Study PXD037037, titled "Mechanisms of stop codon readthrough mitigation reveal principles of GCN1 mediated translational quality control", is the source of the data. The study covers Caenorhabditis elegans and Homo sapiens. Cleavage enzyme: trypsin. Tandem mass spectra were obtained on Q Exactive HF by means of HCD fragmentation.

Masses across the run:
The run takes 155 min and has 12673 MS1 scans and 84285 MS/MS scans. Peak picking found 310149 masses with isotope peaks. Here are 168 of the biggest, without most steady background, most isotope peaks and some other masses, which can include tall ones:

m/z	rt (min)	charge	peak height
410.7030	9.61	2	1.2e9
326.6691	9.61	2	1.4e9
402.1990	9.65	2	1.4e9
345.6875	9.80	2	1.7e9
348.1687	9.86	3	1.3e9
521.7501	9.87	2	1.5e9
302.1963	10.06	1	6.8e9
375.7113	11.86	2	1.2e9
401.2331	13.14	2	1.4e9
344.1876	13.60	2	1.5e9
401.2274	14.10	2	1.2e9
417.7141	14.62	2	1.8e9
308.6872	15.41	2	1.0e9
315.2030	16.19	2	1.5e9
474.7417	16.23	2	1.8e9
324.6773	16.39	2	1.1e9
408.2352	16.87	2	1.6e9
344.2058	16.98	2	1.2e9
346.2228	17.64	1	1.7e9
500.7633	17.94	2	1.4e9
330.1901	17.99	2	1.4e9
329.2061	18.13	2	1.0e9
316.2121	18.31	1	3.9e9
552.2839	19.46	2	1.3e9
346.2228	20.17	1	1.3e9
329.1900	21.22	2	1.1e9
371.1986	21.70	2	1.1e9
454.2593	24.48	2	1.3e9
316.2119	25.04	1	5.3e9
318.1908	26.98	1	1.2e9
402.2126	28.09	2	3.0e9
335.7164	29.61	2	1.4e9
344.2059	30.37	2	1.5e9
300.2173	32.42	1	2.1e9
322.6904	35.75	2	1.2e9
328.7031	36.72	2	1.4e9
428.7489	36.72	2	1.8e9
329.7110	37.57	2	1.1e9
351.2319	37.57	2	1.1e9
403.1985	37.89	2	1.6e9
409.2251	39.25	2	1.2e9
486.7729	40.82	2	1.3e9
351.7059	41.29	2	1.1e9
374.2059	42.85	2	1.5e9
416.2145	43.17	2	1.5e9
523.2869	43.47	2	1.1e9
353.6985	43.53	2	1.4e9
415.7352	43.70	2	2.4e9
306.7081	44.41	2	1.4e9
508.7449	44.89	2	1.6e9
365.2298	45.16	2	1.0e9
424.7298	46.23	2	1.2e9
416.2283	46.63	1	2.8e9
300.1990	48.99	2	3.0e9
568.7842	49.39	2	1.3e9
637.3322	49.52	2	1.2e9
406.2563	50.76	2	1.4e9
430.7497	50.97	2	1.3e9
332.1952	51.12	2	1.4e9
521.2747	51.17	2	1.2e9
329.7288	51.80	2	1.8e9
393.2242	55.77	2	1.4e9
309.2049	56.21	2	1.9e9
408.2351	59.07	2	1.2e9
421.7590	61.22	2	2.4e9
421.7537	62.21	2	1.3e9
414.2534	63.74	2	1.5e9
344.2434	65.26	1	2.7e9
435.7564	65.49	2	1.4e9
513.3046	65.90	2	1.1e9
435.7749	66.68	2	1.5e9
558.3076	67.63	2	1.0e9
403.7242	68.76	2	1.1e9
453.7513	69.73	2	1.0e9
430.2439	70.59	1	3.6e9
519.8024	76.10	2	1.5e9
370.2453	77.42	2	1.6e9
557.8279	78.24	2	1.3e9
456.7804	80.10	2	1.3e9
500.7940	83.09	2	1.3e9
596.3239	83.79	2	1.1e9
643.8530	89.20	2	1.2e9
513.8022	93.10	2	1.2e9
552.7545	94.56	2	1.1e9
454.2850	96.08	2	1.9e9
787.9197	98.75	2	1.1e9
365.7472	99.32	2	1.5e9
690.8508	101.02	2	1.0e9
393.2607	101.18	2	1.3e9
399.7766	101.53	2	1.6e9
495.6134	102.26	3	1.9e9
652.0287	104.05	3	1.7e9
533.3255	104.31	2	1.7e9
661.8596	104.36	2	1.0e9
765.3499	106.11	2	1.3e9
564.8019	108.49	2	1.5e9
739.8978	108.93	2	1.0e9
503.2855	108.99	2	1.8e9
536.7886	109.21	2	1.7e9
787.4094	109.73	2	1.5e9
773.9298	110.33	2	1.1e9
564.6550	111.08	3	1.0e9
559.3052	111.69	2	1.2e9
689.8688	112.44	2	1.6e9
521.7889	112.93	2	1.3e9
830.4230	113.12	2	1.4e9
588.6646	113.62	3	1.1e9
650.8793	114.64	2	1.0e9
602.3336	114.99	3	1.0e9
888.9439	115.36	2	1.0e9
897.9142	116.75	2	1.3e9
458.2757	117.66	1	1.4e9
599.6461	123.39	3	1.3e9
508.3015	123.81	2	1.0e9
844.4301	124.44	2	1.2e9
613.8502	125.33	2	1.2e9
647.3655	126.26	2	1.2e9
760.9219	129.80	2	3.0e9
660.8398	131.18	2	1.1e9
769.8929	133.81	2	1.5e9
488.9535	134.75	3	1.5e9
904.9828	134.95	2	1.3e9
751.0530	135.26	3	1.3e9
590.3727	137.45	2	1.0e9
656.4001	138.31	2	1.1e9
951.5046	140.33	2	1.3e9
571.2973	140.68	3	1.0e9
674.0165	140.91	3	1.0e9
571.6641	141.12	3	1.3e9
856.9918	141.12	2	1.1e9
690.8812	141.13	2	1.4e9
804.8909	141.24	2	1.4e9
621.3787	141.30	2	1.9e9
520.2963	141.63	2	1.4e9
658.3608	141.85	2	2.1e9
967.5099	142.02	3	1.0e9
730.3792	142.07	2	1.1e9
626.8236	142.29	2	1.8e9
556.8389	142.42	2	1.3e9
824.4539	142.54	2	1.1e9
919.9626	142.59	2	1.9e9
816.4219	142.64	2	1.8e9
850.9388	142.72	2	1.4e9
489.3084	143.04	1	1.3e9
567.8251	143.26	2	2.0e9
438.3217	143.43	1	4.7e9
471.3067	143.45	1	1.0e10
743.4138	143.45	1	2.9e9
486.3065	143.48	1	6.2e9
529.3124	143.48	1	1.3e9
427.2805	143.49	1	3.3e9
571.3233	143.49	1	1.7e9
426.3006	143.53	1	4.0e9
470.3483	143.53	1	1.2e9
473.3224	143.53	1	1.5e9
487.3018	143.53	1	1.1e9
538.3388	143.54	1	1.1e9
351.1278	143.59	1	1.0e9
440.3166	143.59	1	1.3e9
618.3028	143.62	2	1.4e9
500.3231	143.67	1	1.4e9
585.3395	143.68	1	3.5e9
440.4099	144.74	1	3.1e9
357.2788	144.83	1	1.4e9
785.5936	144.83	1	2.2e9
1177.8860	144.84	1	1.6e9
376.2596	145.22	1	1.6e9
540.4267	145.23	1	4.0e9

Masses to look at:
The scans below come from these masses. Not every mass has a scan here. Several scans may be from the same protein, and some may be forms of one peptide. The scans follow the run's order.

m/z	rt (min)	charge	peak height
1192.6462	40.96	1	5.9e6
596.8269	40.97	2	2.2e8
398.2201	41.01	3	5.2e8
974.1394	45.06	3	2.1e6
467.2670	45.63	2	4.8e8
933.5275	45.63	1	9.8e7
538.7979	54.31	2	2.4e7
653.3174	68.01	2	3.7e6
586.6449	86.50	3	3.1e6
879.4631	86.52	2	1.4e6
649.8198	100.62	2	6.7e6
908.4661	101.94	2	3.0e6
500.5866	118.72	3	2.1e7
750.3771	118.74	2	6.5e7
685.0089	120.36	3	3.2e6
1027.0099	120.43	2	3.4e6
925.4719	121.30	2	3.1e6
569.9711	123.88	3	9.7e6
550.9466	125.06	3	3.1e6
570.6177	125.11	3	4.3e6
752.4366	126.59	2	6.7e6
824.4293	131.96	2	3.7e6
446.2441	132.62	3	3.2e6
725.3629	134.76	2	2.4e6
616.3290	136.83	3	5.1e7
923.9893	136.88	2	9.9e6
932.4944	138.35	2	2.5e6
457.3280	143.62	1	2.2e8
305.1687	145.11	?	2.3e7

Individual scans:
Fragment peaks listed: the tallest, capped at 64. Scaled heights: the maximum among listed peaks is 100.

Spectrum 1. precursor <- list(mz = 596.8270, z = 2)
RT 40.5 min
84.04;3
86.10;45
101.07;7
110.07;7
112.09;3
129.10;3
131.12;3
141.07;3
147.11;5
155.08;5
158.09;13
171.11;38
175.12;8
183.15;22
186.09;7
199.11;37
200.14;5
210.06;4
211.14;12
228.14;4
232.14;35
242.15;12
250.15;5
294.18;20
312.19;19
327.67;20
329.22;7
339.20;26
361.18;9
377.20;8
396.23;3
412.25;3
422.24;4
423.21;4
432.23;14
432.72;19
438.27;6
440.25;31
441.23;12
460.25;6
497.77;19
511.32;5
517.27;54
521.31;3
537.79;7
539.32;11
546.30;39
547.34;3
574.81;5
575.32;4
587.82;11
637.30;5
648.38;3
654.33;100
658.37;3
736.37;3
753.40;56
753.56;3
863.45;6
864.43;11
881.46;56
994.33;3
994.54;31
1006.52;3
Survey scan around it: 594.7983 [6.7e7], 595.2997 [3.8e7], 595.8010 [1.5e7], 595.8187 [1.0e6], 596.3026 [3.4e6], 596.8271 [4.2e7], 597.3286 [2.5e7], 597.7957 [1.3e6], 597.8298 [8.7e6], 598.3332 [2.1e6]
Shortlist: {"TPIQVHGVEGR": "99%"}
Peak labels:
| m/z | ion |
|---|---|
| 84.04 | immonium E-H2O |
| 86.10 | immonium L/I |
| 101.07 | immonium Q |
| 110.07 | immonium H |
| 112.09 | immonium R-NH3 |
| 158.09 | y1-NH3 |
| 171.11 | a2 |
| 175.12 | y1 |
| 183.15 | int(PI-CO) |
| 199.11 | b2 |
| 200.14 | int(QV-CO) |
| 211.14 | int(PI) |
| 228.14 | int(QV) |
| 232.14 | y2 |
| 242.15 | int(IQ) |
| 294.18 | b3-H2O |
| 312.19 | b3 |
| 327.67 | y6^2 |
| 339.20 | int(PIQ) |
| 361.18 | y3 |
| 377.20 | y7^2 |
| 412.25 | a4 |
| 422.24 | b4-H2O |
| 432.23 | y8-H2O^2 |
| 432.72 | y8-NH3^2 |
| 438.27 | int(PIQV) |
| 440.25 | b4 |
| 441.23 | y8^2 |
| 460.25 | y4 |
| 497.77 | y9^2 |
| 511.32 | a5 |
| 517.27 | y5 |
| 521.31 | b5-H2O |
| 537.79 | y10-NH3^2 |
| 539.32 | b5 |
| 546.30 | y10^2 |
| 587.82 | p-H2O^2 |
| 637.30 | y6-NH3 |
| 654.33 | y6 |
| 658.37 | b6-H2O |
| 736.37 | y7-NH3 |
| 753.40 | y7 |
| 863.45 | y8-H2O |
| 864.43 | y8-NH3 |
| 881.46 | y8 |
| 994.54 | y9 |

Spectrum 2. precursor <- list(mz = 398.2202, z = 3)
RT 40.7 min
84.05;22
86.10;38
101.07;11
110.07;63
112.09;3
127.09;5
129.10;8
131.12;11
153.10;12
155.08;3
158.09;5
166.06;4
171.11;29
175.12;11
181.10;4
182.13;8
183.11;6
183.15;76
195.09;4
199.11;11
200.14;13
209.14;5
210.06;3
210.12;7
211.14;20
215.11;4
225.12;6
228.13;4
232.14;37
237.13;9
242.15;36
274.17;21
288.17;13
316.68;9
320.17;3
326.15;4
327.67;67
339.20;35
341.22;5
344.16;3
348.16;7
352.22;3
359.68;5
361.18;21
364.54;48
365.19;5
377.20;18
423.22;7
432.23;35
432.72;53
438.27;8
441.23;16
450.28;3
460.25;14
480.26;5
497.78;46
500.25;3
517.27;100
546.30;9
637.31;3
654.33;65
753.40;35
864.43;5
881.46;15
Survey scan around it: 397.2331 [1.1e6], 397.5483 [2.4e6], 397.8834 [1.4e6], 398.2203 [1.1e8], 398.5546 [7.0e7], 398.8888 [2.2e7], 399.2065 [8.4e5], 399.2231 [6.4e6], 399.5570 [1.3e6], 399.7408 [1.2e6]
Same neutral mass as scan 1, at another charge and at about the same time. Shared peaks include that scan's y6, y6^2, y7, y7^2, y8, y8^2, y9^2 and y10^2.
Shortlist: {"TPIQVHGVEGR": "99%"}
Peak labels:
| m/z | ion |
|---|---|
| 84.05 | immonium E-H2O |
| 86.10 | immonium L/I |
| 101.07 | immonium Q |
| 110.07 | immonium H |
| 112.09 | immonium R-NH3 |
| 158.09 | y1-NH3 |
| 171.11 | a2 |
| 175.12 | y1 |
| 181.10 | y3^2 |
| 183.15 | int(PI-CO) |
| 195.09 | int(HG) |
| 199.11 | b2 |
| 200.14 | int(QV-CO) |
| 209.14 | int(VH-CO) |
| 211.14 | int(PI) |
| 215.11 | y2-NH3 |
| 228.13 | int(QV) |
| 232.14 | y2 |
| 237.13 | int(VH) |
| 242.15 | int(IQ) |
| 327.67 | y6^2 |
| 339.20 | int(PIQ) |
| 341.22 | int(IQV) |
| 344.16 | y3-NH3 |
| 361.18 | y3 |
| 364.54 | y10^3 |
| 365.19 | int(QVH) |
| 377.20 | y7^2 |
| 423.22 | b4-NH3 |
| 432.23 | y8-H2O^2 |
| 432.72 | y8-NH3^2 |
| 438.27 | int(PIQV) |
| 441.23 | y8^2 |
| 460.25 | y4 |
| 497.78 | y9^2 |
| 500.25 | y5-NH3 |
| 517.27 | y5 |
| 546.30 | y10^2 |
| 637.31 | y6-NH3 |
| 654.33 | y6 |
| 753.40 | y7 |
| 864.43 | y8-NH3 |
| 881.46 | y8 |

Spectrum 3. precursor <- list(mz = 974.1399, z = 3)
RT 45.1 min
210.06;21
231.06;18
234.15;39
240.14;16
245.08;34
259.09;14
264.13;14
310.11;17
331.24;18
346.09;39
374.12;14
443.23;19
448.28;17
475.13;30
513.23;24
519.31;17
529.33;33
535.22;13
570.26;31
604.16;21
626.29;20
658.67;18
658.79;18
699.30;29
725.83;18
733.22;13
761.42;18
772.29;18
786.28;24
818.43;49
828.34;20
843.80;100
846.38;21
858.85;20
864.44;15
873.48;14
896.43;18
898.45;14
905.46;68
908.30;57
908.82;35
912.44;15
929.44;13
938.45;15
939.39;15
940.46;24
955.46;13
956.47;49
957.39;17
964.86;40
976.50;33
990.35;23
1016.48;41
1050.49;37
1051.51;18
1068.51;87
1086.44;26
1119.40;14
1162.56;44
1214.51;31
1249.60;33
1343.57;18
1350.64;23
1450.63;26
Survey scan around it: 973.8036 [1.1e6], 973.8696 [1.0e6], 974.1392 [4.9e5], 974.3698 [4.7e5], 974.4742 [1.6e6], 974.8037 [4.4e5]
Shortlist: {"AASNVAASHSTAPTTTTTSGEASGGGQATISK isolated at M+1": "90%"}
Peak labels:
| m/z | ion |
|---|---|
| 234.15 | y2 |
| 443.23 | b5 |
| 448.28 | y4 |
| 519.31 | y5 |
| 761.42 | y8 |
| 818.43 | y9 |
| 896.43 | b10 |
| 905.46 | y10 |
| 976.50 | y11 |
| 1050.49 | b12-H2O |
| 1051.51 | b23^2 |
| 1068.51 | b12 |
| 1162.56 | y13 |
| 1249.60 | y14 |
| 1350.64 | y15 |

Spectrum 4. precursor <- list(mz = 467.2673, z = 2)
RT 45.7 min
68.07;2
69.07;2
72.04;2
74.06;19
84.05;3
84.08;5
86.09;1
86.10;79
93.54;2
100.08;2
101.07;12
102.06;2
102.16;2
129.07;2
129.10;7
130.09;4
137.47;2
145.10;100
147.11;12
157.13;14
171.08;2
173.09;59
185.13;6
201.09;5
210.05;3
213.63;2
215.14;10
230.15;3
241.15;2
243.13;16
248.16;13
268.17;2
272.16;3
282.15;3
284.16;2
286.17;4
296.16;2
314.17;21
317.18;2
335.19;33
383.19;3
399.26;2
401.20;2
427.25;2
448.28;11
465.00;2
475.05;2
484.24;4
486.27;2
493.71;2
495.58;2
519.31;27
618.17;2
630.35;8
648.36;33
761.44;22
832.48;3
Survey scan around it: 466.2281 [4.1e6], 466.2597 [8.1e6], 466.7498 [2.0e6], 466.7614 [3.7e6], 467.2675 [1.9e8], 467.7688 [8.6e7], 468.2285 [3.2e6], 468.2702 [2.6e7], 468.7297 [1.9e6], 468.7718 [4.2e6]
Shortlist: {"TAIEAISTK": "99%"}
Peak labels:
| m/z | ion |
|---|---|
| 74.06 | a1 |
| 84.05 | immonium E-H2O |
| 84.08 | immonium K-NH3 |
| 86.10 | immonium L/I |
| 102.06 | immonium E |
| 129.10 | y1-H2O |
| 130.09 | y1-NH3 |
| 145.10 | a2 |
| 147.11 | y1 |
| 157.13 | int(AI-CO) |
| 173.09 | b2 |
| 185.13 | int(AI) |
| 201.09 | int(EA) |
| 215.14 | int(IE-CO) |
| 230.15 | y2-H2O |
| 243.13 | int(IE) |
| 248.16 | y2 |
| 268.17 | b3-H2O |
| 272.16 | int(AIS) |
| 286.17 | b3 |
| 296.16 | int(AIE-H2O) |
| 314.17 | int(AIE) |
| 317.18 | y3-H2O |
| 335.19 | y3 |
| 401.20 | int(EAIS) |
| 427.25 | int(IEAI) |
| 448.28 | y4 |
| 519.31 | y5 |
| 630.35 | y6-H2O |
| 648.36 | y6 |
| 761.44 | y7 |
| 832.48 | y8 |

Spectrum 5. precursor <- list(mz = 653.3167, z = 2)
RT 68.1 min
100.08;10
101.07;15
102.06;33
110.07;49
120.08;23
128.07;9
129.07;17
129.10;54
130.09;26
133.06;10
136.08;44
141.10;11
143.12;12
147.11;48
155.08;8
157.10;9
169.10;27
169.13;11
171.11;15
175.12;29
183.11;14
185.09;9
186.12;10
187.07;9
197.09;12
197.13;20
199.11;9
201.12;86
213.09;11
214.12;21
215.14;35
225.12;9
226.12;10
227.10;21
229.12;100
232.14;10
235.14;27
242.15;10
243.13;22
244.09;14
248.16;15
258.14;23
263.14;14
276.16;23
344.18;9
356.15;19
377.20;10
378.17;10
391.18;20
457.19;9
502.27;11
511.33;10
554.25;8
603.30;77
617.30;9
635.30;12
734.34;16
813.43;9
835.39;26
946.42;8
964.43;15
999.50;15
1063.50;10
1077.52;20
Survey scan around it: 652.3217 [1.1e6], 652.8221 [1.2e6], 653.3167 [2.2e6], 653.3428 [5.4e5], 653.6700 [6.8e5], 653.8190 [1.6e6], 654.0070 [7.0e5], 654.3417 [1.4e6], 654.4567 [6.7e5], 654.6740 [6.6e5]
Shortlist: {"VELETMPEETK": "99%"}
Peak labels:
| m/z | ion |
|---|---|
| 102.06 | immonium E |
| 129.10 | y1-H2O |
| 130.09 | y1-NH3 |
| 147.11 | y1 |
| 201.12 | a2 |
| 229.12 | b2 |
| 248.16 | y2 |
| 344.18 | int(LET) |
| 356.15 | int(PEE) |
| 377.20 | y3 |
| 457.19 | int(PEET) |
| 603.30 | y5 |
| 734.34 | y6 |
| 835.39 | y7 |
| 946.42 | y8-H2O |
| 964.43 | y8 |
| 1077.52 | y9 |

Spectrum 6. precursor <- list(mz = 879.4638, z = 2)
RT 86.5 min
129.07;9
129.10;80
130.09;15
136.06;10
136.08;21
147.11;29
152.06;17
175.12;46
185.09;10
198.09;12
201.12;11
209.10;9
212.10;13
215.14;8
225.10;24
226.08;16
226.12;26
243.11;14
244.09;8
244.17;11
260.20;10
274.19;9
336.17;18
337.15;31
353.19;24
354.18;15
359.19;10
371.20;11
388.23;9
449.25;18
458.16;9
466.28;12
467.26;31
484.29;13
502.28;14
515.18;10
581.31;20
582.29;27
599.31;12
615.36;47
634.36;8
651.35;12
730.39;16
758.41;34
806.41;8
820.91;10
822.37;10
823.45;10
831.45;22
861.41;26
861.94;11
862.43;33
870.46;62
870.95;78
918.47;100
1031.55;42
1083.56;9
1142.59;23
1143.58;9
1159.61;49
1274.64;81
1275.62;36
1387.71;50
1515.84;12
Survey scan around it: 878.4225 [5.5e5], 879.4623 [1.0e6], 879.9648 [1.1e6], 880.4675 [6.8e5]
Shortlist: {"QNKLDQISTDLNNVR": "99%"}
Peak labels:
| m/z | ion |
|---|---|
| 175.12 | y1 |
| 201.12 | int(IS) |
| 225.10 | b2-H2O |
| 226.08 | b2-NH3 |
| 243.11 | b2 |
| 244.09 | int(DQ) |
| 274.19 | y2 |
| 353.19 | b3-H2O |
| 354.18 | b3-NH3 |
| 371.20 | b3 |
| 388.23 | y3 |
| 466.28 | b4-H2O |
| 467.26 | b4-NH3 |
| 484.29 | b4 |
| 502.28 | y4 |
| 581.31 | b5-H2O |
| 582.29 | b5-NH3 |
| 599.31 | b5 |
| 615.36 | y5 |
| 730.39 | y6 |
| 758.41 | y13^2 |
| 831.45 | y7 |
| 870.46 | p-H2O^2 |
| 870.95 | p-NH3^2 |
| 918.47 | y8 |
| 1031.55 | y9 |
| 1142.59 | y10-NH3 |
| 1143.58 | b10 |
| 1159.61 | y10 |
| 1274.64 | y11 |
| 1387.71 | y12 |
| 1515.84 | y13 |

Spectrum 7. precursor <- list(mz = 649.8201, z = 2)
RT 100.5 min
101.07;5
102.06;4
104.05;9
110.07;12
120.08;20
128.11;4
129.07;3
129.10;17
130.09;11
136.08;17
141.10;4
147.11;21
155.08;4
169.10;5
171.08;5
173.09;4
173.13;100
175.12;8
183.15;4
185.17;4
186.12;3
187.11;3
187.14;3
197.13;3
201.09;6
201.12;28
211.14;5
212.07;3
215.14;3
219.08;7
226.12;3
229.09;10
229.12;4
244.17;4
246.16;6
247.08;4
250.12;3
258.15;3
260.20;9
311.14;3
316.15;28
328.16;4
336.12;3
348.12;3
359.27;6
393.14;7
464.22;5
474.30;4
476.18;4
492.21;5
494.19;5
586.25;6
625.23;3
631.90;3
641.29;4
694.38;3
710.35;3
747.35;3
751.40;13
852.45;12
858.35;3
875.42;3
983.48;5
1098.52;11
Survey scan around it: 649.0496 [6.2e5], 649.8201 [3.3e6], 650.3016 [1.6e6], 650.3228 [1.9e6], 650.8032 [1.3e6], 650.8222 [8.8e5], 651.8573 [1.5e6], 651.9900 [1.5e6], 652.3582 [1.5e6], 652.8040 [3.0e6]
Shortlist: {"SIDMTGGYDVIK": "99%"}
Peak labels:
| m/z | ion |
|---|---|
| 104.05 | immonium M |
| 129.10 | y1-H2O |
| 130.09 | y1-NH3 |
| 136.08 | immonium Y |
| 147.11 | y1 |
| 173.13 | a2 |
| 201.12 | b2 |
| 219.08 | int(DM-CO) |
| 229.12 | int(ID) |
| 247.08 | int(DM) |
| 260.20 | y2 |
| 316.15 | b3 |
| 336.12 | int(GYD) |
| 348.12 | int(DMT) |
| 359.27 | y3 |
| 393.14 | int(GGYD) |
| 474.30 | y4 |
| 694.38 | y6 |
| 751.40 | y7 |
| 852.45 | y8 |
| 983.48 | y9 |
| 1098.52 | y10 |

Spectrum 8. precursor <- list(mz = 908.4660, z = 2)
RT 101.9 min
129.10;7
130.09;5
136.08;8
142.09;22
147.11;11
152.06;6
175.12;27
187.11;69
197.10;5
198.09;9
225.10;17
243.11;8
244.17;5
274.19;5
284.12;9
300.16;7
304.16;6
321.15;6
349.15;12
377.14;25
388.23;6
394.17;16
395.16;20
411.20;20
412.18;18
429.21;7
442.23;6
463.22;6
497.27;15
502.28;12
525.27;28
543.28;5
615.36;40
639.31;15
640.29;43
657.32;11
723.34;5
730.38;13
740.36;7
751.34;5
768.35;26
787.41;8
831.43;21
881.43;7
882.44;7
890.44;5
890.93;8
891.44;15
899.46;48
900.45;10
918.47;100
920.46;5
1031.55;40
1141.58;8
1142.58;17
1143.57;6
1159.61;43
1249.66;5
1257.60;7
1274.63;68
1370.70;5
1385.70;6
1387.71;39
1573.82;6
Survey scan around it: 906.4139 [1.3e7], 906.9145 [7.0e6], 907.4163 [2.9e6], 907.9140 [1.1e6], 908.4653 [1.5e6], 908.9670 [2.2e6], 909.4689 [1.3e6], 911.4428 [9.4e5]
Relative to scan 6, this peptide measures about 58.00 Da heavier. Shared peaks include scan 6's y5, y6, y7, y8, y9, y10, y11 and y12. Shifted by that mass, divided by the ion's charge: that scan's b3 to 429.21, b5 to 657.32, y13 to 1573.82, y13^2 to 787.41.
Shortlist: {"QNK[+58.0055]LDQISTDLNNVR": "75%"}
Peak labels:
| m/z | ion |
|---|---|
| 175.12 | y1 |
| 225.10 | b2-H2O |
| 243.11 | b2 |
| 274.19 | y2 |
| 388.23 | y3 |
| 411.20 | b3-H2O |
| 412.18 | b3-NH3 |
| 429.21 | b3 |
| 502.28 | y4 |
| 525.27 | b4-NH3 |
| 543.28 | int(K[+58.0055]LDQ) |
| 615.36 | y5 |
| 639.31 | b5-H2O |
| 640.29 | b5-NH3 |
| 657.32 | b5 |
| 730.38 | y6 |
| 768.35 | b6-NH3 |
| 787.41 | y13^2 |
| 831.43 | y7 |
| 881.43 | b7-NH3 |
| 899.46 | p-H2O^2 |
| 918.47 | y8 |
| 1031.55 | y9 |
| 1142.58 | y10-NH3 |
| 1159.61 | y10 |
| 1274.63 | y11 |
| 1370.70 | y12-NH3 |
| 1387.71 | y12 |
| 1573.82 | y13 |

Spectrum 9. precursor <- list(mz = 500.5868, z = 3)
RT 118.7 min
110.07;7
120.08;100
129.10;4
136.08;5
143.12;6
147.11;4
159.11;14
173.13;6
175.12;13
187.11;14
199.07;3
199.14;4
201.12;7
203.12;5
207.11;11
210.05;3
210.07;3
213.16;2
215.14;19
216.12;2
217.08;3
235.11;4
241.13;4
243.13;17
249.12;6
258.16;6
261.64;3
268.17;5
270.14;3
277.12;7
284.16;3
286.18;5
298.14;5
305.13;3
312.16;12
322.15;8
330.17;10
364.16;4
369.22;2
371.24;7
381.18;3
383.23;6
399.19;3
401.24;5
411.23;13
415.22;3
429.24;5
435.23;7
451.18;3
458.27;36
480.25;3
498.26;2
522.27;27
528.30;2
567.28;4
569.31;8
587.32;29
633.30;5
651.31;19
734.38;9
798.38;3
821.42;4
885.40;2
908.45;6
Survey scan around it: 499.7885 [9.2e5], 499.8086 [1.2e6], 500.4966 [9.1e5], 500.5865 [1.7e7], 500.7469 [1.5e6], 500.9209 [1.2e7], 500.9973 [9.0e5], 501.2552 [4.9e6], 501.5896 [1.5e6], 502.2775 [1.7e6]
Shortlist: {"LESVVSSFESIM[+15.9949]R": "99%"}
Peak labels:
| m/z | ion |
|---|---|
| 120.08 | immonium F |
| 159.11 | int(SV-CO) |
| 173.13 | int(SI-CO) |
| 175.12 | y1 |
| 187.11 | int(SV) |
| 199.07 | int(ES-H2O) |
| 199.14 | int(VV) |
| 201.12 | int(SI) |
| 207.11 | int(SF-CO) |
| 215.14 | a2 |
| 217.08 | int(ES) |
| 235.11 | int(SF) |
| 243.13 | b2 |
| 249.12 | int(FE-CO) |
| 258.16 | y2-CH4SO |
| 261.64 | y4^2 |
| 268.17 | int(SVV-H2O) |
| 277.12 | int(FE) |
| 286.18 | int(SVV) |
| 305.13 | y2-NH3 |
| 312.16 | b3-H2O |
| 322.15 | y2 |
| 330.17 | b3 |
| 371.24 | y3-CH4SO |
| 401.24 | a4 |
| 411.23 | b4-H2O |
| 415.22 | int(ESVV) |
| 429.24 | b4 |
| 435.23 | y3 |
| 451.18 | int(SSFE) |
| 458.27 | y4-CH4SO |
| 522.27 | y4 |
| 528.30 | b5 |
| 587.32 | y5-CH4SO |
| 633.30 | y5-H2O |
| 651.31 | y5 |
| 734.38 | y6-CH4SO |
| 798.38 | y6 |
| 821.42 | y7-CH4SO |
| 885.40 | y7 |
| 908.45 | y8-CH4SO |

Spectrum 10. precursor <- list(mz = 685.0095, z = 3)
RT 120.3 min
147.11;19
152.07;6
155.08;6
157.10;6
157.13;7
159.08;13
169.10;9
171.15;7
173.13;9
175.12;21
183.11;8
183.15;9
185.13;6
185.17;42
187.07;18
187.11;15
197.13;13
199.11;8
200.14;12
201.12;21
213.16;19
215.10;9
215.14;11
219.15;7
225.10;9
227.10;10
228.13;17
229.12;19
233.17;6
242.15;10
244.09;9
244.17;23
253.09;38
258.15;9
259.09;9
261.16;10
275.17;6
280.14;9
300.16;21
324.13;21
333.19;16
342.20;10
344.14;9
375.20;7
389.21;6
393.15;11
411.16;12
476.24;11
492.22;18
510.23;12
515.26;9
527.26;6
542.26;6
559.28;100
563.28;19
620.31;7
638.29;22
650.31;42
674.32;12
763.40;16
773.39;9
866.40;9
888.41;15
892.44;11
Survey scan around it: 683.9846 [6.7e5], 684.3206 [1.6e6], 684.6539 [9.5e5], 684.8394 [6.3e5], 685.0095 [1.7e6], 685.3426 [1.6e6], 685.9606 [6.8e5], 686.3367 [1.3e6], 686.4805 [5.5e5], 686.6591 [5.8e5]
Shortlist: {"GELFVQVTSAEELSSSNQK": "99%"}
Peak labels:
| m/z | ion |
|---|---|
| 147.11 | y1 |
| 159.08 | a2 |
| 187.07 | b2 |
| 258.15 | y2-NH3 |
| 275.17 | y2 |
| 300.16 | b3 |
| 375.20 | int(FVQ) |
| 389.21 | y3 |
| 476.24 | y4 |
| 563.28 | y5 |
| 650.31 | y6 |
| 763.40 | y7 |
| 892.44 | y8 |

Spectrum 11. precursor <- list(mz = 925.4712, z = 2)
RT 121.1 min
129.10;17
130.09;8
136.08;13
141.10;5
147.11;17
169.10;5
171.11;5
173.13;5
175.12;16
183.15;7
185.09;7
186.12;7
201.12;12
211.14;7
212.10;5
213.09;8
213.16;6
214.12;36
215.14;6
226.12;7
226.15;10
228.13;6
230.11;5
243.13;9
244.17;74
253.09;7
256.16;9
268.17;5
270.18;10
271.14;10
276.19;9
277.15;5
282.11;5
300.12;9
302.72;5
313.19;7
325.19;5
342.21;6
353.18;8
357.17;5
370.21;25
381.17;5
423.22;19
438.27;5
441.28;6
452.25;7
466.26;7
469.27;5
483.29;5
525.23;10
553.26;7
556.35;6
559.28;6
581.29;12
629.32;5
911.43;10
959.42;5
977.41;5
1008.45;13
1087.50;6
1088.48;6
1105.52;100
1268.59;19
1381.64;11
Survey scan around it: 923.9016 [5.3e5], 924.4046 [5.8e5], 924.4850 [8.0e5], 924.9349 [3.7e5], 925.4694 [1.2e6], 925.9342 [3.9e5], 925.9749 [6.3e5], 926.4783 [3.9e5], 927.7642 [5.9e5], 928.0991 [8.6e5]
Shortlist: {"VNVGVLYPPNTDTEGFK": "99%"}
Peak labels:
| m/z | ion |
|---|---|
| 129.10 | y1-H2O |
| 130.09 | y1-NH3 |
| 136.08 | immonium Y |
| 147.11 | y1 |
| 186.12 | a2 |
| 212.10 | int(PN) |
| 213.16 | int(VL) |
| 214.12 | b2 |
| 256.16 | int(VGV) |
| 270.18 | int(GVL) |
| 271.14 | int(NVG) |
| 277.15 | y2-NH3 |
| 313.19 | b3 |
| 342.21 | a4 |
| 353.18 | b4-NH3 |
| 370.21 | b4 |
| 441.28 | a5 |
| 452.25 | b5-NH3 |
| 469.27 | b5 |
| 525.23 | int(PPNTD) |
| 553.26 | y10^2 |
| 581.29 | y5 |
| 911.43 | y8 |
| 1008.45 | y9 |
| 1087.50 | y10-H2O |
| 1088.48 | y10-NH3 |
| 1105.52 | y10 |
| 1268.59 | y11 |
| 1381.64 | y12 |

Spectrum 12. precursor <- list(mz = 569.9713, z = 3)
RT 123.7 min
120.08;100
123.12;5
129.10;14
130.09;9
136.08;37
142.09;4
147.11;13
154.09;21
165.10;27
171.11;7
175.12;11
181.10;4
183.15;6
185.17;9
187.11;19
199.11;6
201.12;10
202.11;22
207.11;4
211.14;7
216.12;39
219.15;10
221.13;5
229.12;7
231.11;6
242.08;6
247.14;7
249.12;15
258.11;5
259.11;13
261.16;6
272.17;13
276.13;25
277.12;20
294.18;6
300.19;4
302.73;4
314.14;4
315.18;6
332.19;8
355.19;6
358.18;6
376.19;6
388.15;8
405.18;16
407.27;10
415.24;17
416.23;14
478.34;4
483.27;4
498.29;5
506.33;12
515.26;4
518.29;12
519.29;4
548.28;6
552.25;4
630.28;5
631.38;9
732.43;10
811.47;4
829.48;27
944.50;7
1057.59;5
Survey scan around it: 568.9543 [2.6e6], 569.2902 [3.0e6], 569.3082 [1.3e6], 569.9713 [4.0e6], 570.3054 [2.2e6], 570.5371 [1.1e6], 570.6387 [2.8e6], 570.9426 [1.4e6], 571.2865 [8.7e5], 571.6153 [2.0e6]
Shortlist: {"FQEFVLDPTLK[+58.0055]ANK": "75%"}
Peak labels:
| m/z | ion |
|---|---|
| 120.08 | immonium F |
| 129.10 | y1-H2O |
| 130.09 | y1-NH3 |
| 147.11 | y1 |
| 259.11 | b2-NH3 |
| 261.16 | y2 |
| 276.13 | b2 |
| 314.14 | int(DPT) |
| 332.19 | y3 |
| 358.18 | int(EFV-H2O) |
| 376.19 | int(EFV) |
| 388.15 | b3-NH3 |
| 405.18 | b3 |
| 415.24 | y7^2 |
| 498.29 | int(PTLK[+58.0055]) |
| 518.29 | y4 |
| 552.25 | b4 |
| 631.38 | y5 |
| 732.43 | y6 |
| 811.47 | y7-H2O |
| 829.48 | y7 |
| 944.50 | y8 |
| 1057.59 | y9 |

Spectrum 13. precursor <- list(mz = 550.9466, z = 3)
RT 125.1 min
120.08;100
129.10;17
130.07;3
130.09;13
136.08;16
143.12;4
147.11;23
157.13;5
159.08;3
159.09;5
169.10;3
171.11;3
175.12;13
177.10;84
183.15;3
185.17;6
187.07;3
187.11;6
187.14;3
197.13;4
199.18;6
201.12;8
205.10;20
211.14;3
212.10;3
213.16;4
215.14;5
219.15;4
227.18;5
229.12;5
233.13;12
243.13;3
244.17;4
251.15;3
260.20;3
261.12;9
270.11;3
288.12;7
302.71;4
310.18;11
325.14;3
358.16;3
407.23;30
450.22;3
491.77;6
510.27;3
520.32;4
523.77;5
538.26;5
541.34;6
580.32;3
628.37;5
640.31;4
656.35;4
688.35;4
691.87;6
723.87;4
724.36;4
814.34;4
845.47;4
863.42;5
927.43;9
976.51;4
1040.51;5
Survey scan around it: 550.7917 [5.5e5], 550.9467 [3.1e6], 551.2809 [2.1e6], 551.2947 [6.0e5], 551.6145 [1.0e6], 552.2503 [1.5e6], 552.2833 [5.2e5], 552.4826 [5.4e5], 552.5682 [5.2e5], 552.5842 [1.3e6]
Shortlist: {"GFADTLHM[+15.9949]ELLPYK": "99%"}
Peak labels:
| m/z | ion |
|---|---|
| 120.08 | immonium F |
| 129.10 | y1-H2O |
| 130.09 | y1-NH3 |
| 136.08 | immonium Y |
| 147.11 | y1 |
| 159.08 | int(AD-CO) |
| 177.10 | a2 |
| 183.15 | int(LP-CO) |
| 187.07 | int(AD) |
| 187.14 | int(TL-CO) |
| 197.13 | int(TL-H2O) |
| 199.18 | int(LL-CO) |
| 205.10 | b2 |
| 211.14 | int(LP) |
| 215.14 | int(TL) |
| 227.18 | int(LL) |
| 233.13 | int(PY-CO) |
| 243.13 | int(EL) |
| 251.15 | int(LH) |
| 261.12 | int(PY) |
| 270.11 | int(ADT-H2O) |
| 288.12 | int(ADT) |
| 310.18 | y2 |
| 407.23 | y3 |
| 491.77 | y8-CH4SO^2 |
| 520.32 | y4 |
| 523.77 | y8^2 |
| 580.32 | y9^2 |
| 656.35 | y11-CH4SO^2 |
| 688.35 | y11^2 |
| 691.87 | y12-CH4SO^2 |
| 723.87 | y12^2 |
| 724.36 | y12^2+i |

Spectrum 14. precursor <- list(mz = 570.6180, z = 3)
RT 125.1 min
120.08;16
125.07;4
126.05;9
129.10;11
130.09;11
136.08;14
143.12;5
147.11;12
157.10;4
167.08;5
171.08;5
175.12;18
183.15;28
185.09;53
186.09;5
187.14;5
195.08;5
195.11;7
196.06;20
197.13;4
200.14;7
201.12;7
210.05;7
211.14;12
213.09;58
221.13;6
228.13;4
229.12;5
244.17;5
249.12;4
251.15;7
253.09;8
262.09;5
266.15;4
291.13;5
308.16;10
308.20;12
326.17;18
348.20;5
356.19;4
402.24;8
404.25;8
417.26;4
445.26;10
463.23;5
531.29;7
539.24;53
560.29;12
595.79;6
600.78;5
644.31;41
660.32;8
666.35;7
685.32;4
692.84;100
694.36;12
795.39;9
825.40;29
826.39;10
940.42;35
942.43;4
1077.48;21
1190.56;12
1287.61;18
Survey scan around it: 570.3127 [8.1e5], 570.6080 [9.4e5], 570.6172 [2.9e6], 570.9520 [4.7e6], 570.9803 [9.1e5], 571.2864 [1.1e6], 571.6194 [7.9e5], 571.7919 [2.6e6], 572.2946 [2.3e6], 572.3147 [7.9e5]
Shortlist: {"DPLPPLHDMYENLR": "99%"}
Peak labels:
| m/z | ion |
|---|---|
| 136.08 | immonium Y |
| 175.12 | y1 |
| 183.15 | int(PL-CO) |
| 185.09 | a2 |
| 195.08 | b2-H2O |
| 195.11 | int(PP) |
| 200.14 | int(NL-CO) |
| 211.14 | int(PL) |
| 213.09 | b2 |
| 228.13 | int(NL) |
| 251.15 | int(LH) |
| 253.09 | int(HD) |
| 266.15 | y4^2 |
| 308.16 | b3-H2O |
| 308.20 | int(PLP) |
| 326.17 | b3 |
| 348.20 | int(PLH) |
| 402.24 | y3 |
| 445.26 | int(PPLH) |
| 463.23 | int(PLHD) |
| 531.29 | y4 |
| 539.24 | y8^2 |
| 560.29 | int(PPLHD) |
| 595.79 | y9^2 |
| 644.31 | y10^2 |
| 692.84 | y11^2 |
| 694.36 | y5 |
| 825.40 | y6 |
| 940.42 | y7 |
| 1077.48 | y8 |
| 1190.56 | y9 |
| 1287.61 | y10 |

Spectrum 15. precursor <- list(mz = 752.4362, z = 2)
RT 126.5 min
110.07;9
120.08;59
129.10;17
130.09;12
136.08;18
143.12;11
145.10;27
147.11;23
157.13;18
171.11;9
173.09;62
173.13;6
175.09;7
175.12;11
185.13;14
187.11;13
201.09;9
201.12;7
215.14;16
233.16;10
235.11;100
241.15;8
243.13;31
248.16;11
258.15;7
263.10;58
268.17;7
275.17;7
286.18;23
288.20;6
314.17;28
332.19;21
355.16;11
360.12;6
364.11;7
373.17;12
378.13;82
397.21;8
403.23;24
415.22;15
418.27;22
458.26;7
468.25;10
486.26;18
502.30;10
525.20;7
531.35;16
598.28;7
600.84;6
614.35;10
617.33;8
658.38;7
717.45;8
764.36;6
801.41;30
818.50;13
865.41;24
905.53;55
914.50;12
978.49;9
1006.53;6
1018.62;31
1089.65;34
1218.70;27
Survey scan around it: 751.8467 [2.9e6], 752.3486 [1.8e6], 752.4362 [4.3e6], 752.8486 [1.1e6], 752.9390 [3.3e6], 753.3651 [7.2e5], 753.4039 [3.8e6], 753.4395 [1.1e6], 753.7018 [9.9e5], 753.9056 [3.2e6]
Against scan 4, this peptide measures about 570.34 Da heavier. Recurring here: that scan's b2, b3, y1 and y2. Shifted by that mass: scan 4's y3 to 905.53 (y8 here), y4 to 1018.62 (y9 here), y5 to 1089.65 (y10 here), y6 to 1218.70 (y11 here).
Shortlist: {"TAIEAISTK[+58.0055]LGLTK": "75%"}
Peak labels:
| m/z | ion |
|---|---|
| 129.10 | y1-H2O |
| 130.09 | y1-NH3 |
| 145.10 | a2 |
| 147.11 | y1 |
| 173.09 | b2 |
| 248.16 | y2 |
| 268.17 | b3-H2O |
| 286.18 | b3 |
| 314.17 | int(AIE) |
| 397.21 | b4-H2O |
| 415.22 | b4 |
| 418.27 | y4 |
| 458.26 | a5 |
| 468.25 | b5-H2O |
| 486.26 | b5 |
| 531.35 | y5 |
| 600.84 | y11-H2O^2 |
| 717.45 | y6 |
| 818.50 | y7 |
| 905.53 | y8 |
| 1018.62 | y9 |
| 1089.65 | y10 |
| 1218.70 | y11 |

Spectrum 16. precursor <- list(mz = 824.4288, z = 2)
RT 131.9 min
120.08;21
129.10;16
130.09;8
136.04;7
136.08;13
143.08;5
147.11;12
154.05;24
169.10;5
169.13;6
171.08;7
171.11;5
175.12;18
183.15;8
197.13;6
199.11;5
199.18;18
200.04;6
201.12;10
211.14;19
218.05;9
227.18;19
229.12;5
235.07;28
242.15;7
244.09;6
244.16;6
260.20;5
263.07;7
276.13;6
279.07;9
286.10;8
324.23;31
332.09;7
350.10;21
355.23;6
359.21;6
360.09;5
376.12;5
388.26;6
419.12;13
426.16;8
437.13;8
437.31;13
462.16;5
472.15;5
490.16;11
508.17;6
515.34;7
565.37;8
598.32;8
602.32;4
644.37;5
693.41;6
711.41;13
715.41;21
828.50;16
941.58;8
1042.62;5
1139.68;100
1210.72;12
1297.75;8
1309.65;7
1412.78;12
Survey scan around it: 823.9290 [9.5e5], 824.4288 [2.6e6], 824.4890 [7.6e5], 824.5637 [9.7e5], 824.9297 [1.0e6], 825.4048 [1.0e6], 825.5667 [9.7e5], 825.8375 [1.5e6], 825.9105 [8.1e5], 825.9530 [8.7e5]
Shortlist: {"SM[+15.9949]DSAPTLIAEQLVR isolated at M+1": "99%"}
Peak labels:
| m/z | ion |
|---|---|
| 169.10 | int(AP) |
| 171.08 | b2-CH4SO |
| 171.11 | int(PT-CO) |
| 175.12 | y1 |
| 199.11 | int(PT) |
| 199.18 | int(LI-CO) |
| 227.18 | int(LI) |
| 235.07 | b2 |
| 242.15 | int(QL) |
| 263.07 | int(M[+15.9949]D) |
| 286.10 | b3-CH4SO |
| 332.09 | b3-H2O |
| 350.10 | b3 |
| 419.12 | b4-H2O |
| 437.13 | b4 |
| 490.16 | b5-H2O |
| 508.17 | b5 |
| 515.34 | y4 |
| 644.37 | y5 |
| 715.41 | y6 |
| 828.50 | y7 |
| 941.58 | y8 |
| 1042.62 | y9 |
| 1139.68 | y10 |
| 1210.72 | y11 |
| 1297.75 | y12 |
| 1412.78 | y13 |

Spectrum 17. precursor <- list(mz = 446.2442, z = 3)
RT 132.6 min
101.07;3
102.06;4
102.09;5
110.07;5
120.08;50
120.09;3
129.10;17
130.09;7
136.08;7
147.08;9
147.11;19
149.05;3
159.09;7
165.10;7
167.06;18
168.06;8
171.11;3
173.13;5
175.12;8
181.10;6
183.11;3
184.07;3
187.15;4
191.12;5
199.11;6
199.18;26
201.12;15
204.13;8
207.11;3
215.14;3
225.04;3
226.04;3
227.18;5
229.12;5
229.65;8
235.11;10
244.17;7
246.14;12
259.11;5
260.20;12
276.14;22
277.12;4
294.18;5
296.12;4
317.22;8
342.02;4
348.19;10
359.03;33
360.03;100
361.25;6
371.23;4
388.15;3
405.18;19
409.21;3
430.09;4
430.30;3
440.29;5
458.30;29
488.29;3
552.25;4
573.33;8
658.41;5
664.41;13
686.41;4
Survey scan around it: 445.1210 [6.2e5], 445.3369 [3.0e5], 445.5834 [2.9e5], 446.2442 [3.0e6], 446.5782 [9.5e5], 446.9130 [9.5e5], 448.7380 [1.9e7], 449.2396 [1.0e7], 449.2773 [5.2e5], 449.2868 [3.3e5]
Shortlist: {"FQEFVLDPTLK": "99%"}
Peak labels:
| m/z | ion |
|---|---|
| 101.07 | immonium Q |
| 102.06 | immonium E |
| 120.08 | immonium F |
| 129.10 | y1-H2O |
| 130.09 | y1-NH3 |
| 147.11 | y1 |
| 229.65 | y4^2 |
| 259.11 | b2-NH3 |
| 260.20 | y2 |
| 276.14 | b2 |
| 361.25 | y3 |
| 388.15 | b3-NH3 |
| 405.18 | b3 |
| 440.29 | y4-H2O |
| 458.30 | y4 |
| 552.25 | b4 |
| 573.33 | y5 |
| 686.41 | y6 |

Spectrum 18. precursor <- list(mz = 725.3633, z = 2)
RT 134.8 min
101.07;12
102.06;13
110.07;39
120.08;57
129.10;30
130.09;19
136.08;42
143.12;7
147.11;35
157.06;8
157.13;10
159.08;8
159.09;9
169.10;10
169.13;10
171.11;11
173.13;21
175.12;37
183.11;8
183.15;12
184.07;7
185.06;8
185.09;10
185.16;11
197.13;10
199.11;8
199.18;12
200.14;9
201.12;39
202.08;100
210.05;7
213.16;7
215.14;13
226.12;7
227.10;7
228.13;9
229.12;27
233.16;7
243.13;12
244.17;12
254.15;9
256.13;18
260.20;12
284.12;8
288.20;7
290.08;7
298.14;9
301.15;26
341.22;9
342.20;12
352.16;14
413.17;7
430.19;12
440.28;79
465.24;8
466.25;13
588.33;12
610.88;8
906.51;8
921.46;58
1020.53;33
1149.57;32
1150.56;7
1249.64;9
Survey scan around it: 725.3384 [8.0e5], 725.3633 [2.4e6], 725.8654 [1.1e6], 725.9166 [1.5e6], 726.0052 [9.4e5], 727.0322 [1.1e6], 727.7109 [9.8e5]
Shortlist: {"SNVEVGFENWIR": "99%"}
Peak labels:
| m/z | ion |
|---|---|
| 102.06 | immonium E |
| 120.08 | immonium F |
| 159.09 | immonium W |
| 175.12 | y1 |
| 184.07 | b2-H2O |
| 185.06 | b2-NH3 |
| 202.08 | b2 |
| 284.12 | b3-NH3 |
| 288.20 | y2 |
| 301.15 | b3 |
| 413.17 | b4-NH3 |
| 430.19 | b4 |
| 588.33 | y4 |
| 921.46 | y7 |
| 1020.53 | y8 |
| 1149.57 | y9 |

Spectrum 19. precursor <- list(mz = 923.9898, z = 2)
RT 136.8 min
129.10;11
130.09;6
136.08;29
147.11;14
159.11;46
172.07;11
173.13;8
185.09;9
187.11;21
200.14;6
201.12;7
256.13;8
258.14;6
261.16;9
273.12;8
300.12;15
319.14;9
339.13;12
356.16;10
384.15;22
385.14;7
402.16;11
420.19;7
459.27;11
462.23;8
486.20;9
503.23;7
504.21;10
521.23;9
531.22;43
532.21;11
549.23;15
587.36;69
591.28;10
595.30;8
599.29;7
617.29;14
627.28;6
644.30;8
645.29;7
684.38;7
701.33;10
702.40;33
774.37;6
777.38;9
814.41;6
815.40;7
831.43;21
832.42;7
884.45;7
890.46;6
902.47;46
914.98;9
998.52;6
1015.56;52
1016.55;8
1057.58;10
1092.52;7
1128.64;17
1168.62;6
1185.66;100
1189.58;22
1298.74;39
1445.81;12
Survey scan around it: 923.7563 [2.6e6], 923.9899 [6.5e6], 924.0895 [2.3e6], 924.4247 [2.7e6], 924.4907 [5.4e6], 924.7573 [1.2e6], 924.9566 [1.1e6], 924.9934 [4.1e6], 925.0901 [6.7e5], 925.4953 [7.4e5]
Shortlist: {"ETGNFLGLLAEN[+0.9840]GRLNK": "99%"}
Peak labels:
| m/z | ion |
|---|---|
| 129.10 | y1-H2O |
| 130.09 | y1-NH3 |
| 147.11 | y1 |
| 172.07 | int(GN) |
| 261.16 | y2 |
| 273.12 | int(TGN) |
| 319.14 | int(GNF) |
| 384.15 | b4-H2O |
| 385.14 | b4-NH3 |
| 402.16 | b4 |
| 420.19 | int(TGNF) |
| 521.23 | a5 |
| 531.22 | b5-H2O |
| 532.21 | b5-NH3 |
| 549.23 | b5 |
| 587.36 | y5 |
| 644.30 | b6-H2O |
| 645.29 | b6-NH3 |
| 701.33 | b7-H2O |
| 814.41 | b8-H2O |
| 815.40 | b8-NH3 |
| 831.43 | y7 |
| 832.42 | b8 |
| 902.47 | y8 |
| 914.98 | p-H2O^2 |
| 998.52 | b10-H2O |
| 1015.56 | y9 |
| 1016.55 | b10 |
| 1128.64 | y10 |
| 1185.66 | y11 |
| 1298.74 | y12 |
| 1445.81 | y13 |

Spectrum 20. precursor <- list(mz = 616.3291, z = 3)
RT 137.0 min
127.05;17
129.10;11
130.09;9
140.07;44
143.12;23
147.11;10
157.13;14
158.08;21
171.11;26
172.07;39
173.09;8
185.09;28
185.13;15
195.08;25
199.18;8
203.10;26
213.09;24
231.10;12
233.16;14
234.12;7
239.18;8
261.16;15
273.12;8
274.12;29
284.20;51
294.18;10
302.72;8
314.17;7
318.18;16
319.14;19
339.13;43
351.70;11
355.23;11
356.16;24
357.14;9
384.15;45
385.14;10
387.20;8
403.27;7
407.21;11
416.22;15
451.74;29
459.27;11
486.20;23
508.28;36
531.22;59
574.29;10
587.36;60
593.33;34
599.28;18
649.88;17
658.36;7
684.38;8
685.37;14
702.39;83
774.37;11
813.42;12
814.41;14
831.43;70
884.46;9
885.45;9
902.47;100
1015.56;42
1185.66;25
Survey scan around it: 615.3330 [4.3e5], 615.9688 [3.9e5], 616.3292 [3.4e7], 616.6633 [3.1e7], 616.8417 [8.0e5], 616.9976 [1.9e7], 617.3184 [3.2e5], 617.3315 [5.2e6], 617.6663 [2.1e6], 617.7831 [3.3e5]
Same neutral mass as scan 19, in a different charge state and at about the same time. Shared peaks include that scan's y1, y2, y5, y7, y8, y9 and y11.
Shortlist: {"ETGNFLGLLAEN[+0.9840]GRLNK": "99%"}
Peak labels:
| m/z | ion |
|---|---|
| 129.10 | y1-H2O |
| 130.09 | y1-NH3 |
| 143.12 | int(LG-CO) |
| 147.11 | y1 |
| 157.13 | int(LA-CO) |
| 171.11 | int(LG) |
| 172.07 | int(GN) |
| 185.13 | int(LA) |
| 203.10 | a2 |
| 213.09 | b2-H2O |
| 231.10 | b2 |
| 261.16 | y2 |
| 273.12 | int(TGN) |
| 284.20 | int(LGL) |
| 294.18 | y5^2 |
| 314.17 | int(LAE) |
| 318.18 | int(FLG) |
| 319.14 | int(GNF) |
| 351.70 | y6^2 |
| 355.23 | int(GLLA) |
| 384.15 | b4-H2O |
| 385.14 | b4-NH3 |
| 407.21 | y7-H2O^2 |
| 416.22 | y7^2 |
| 451.74 | y8^2 |
| 508.28 | y9^2 |
| 531.22 | b5-H2O |
| 587.36 | y5 |
| 593.33 | y11^2 |
| 649.88 | y12^2 |
| 685.37 | y6-NH3 |
| 702.39 | y6 |
| 813.42 | y7-H2O |
| 814.41 | b8-H2O |
| 831.43 | y7 |
| 884.46 | y8-H2O |
| 885.45 | y8-NH3 |
| 902.47 | y8 |
| 1015.56 | y9 |
| 1185.66 | y11 |

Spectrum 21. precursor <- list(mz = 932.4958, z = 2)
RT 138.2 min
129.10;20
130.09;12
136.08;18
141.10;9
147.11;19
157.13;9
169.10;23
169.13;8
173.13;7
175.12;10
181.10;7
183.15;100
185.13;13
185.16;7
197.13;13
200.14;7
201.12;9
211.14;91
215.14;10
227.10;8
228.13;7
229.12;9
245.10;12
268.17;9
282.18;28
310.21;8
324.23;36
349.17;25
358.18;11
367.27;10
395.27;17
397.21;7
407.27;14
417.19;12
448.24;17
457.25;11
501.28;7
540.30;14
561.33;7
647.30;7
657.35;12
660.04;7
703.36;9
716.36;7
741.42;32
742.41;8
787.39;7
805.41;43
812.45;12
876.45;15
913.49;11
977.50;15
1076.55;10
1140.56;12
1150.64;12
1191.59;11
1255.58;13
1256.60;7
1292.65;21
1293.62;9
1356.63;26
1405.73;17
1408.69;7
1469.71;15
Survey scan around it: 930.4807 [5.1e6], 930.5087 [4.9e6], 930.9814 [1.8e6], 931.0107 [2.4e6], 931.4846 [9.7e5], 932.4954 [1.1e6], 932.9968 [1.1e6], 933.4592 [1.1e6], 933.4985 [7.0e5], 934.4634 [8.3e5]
Shortlist: {"IAPILTDYTAPM[+15.9949]IVSDK": "99%"}
Peak labels:
| m/z | ion |
|---|---|
| 129.10 | y1-H2O |
| 130.09 | y1-NH3 |
| 136.08 | immonium Y |
| 147.11 | y1 |
| 157.13 | a2 |
| 185.13 | b2 |
| 282.18 | b3 |
| 324.23 | int(PIL) |
| 349.17 | y3 |
| 358.18 | int(PM[+15.9949]I) |
| 367.27 | a4 |
| 395.27 | b4 |
| 448.24 | y4 |
| 457.25 | int(PM[+15.9949]IV) |
| 540.30 | int(PILTD) |
| 561.33 | y5 |
| 703.36 | int(PILTDY) |
| 741.42 | y7-CH4SO |
| 787.39 | y7-H2O |
| 805.41 | y7 |
| 876.45 | y8 |
| 913.49 | y9-CH4SO |
| 977.50 | y9 |
| 1140.56 | y10 |
| 1191.59 | y11-CH4SO |
| 1255.58 | y11 |
| 1356.63 | y12 |
| 1405.73 | y13-CH4SO |
| 1469.71 | y13 |

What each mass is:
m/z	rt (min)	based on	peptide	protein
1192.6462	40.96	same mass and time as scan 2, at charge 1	TPIQVHGVEGR	atp-3
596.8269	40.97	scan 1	TPIQVHGVEGR	atp-3
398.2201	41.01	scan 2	TPIQVHGVEGR	atp-3
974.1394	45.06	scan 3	AASNVAASHSTAPTTTTTSGEASGGGQATISK isolated at M+1	hpo-35
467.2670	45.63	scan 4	TAIEAISTK	atp-3
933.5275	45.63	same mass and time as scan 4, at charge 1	TAIEAISTK	atp-3
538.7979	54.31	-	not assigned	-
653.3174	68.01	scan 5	VELETMPEETK	3-dehydrosphinganine reductase (U4PBL3)
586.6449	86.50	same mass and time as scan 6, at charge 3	QNKLDQISTDLNNVR	atp-3
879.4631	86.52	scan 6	QNKLDQISTDLNNVR	atp-3
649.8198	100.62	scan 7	SIDMTGGYDVIK	3-dehydrosphinganine reductase (U4PBL3)
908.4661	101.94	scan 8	QNK[+58.0055]LDQISTDLNNVR (uncertain)	atp-3, if the peptide is right
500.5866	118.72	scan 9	LESVVSSFESIM[+15.9949]R	atp-3
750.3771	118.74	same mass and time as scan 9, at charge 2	LESVVSSFESIM[+15.9949]R	atp-3
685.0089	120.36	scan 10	GELFVQVTSAEELSSSNQK	atp-3
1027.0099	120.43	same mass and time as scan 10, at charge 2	GELFVQVTSAEELSSSNQK	atp-3
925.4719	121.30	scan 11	VNVGVLYPPNTDTEGFK	3-dehydrosphinganine reductase (U4PBL3)
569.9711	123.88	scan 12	FQEFVLDPTLK[+58.0055]ANK (uncertain)	atp-3, if the peptide is right
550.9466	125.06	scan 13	GFADTLHM[+15.9949]ELLPYK	3-dehydrosphinganine reductase (U4PBL3)
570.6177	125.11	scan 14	DPLPPLHDMYENLR	hpo-35
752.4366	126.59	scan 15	TAIEAISTK[+58.0055]LGLTK (uncertain)	atp-3, if the peptide is right
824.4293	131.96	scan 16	SM[+15.9949]DSAPTLIAEQLVR isolated at M+1	hpo-35
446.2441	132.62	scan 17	FQEFVLDPTLK	atp-3
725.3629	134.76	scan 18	SNVEVGFENWIR	hpo-35
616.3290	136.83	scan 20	ETGNFLGLLAEN[+0.9840]GRLNK	atp-3
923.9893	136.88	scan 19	ETGNFLGLLAEN[+0.9840]GRLNK	atp-3
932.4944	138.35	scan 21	IAPILTDYTAPM[+15.9949]IVSDK	hpo-35
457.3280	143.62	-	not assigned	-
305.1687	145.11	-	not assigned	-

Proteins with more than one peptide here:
- Scans 1, 2, 4, 6, 9, 10, 17, 19 and 20: 7 peptides of Oligomycin sensitivity conferral protein (atp-3, Q7JNG1). These scans cover residues 44-54, 66-80, 89-99, 105-113, 119-148 and 152-170 of its 228 residues. Scans 8, 12 and 15 may belong here too.
- Scans 3, 14, 16, 18 and 21: 5 peptides of PB1 domain-containing protein (hpo-35, Q93726). These scans cover residues 193-209, 279-293, 410-423, 520-531 and 624-655 of its 738 residues.
- Scans 5, 7, 11 and 13: 4 peptides of 3-dehydrosphinganine reductase (CELE_Y37E11AM.3, U4PBL3). These scans cover residues 99-110 and 203-244 of its 347 residues.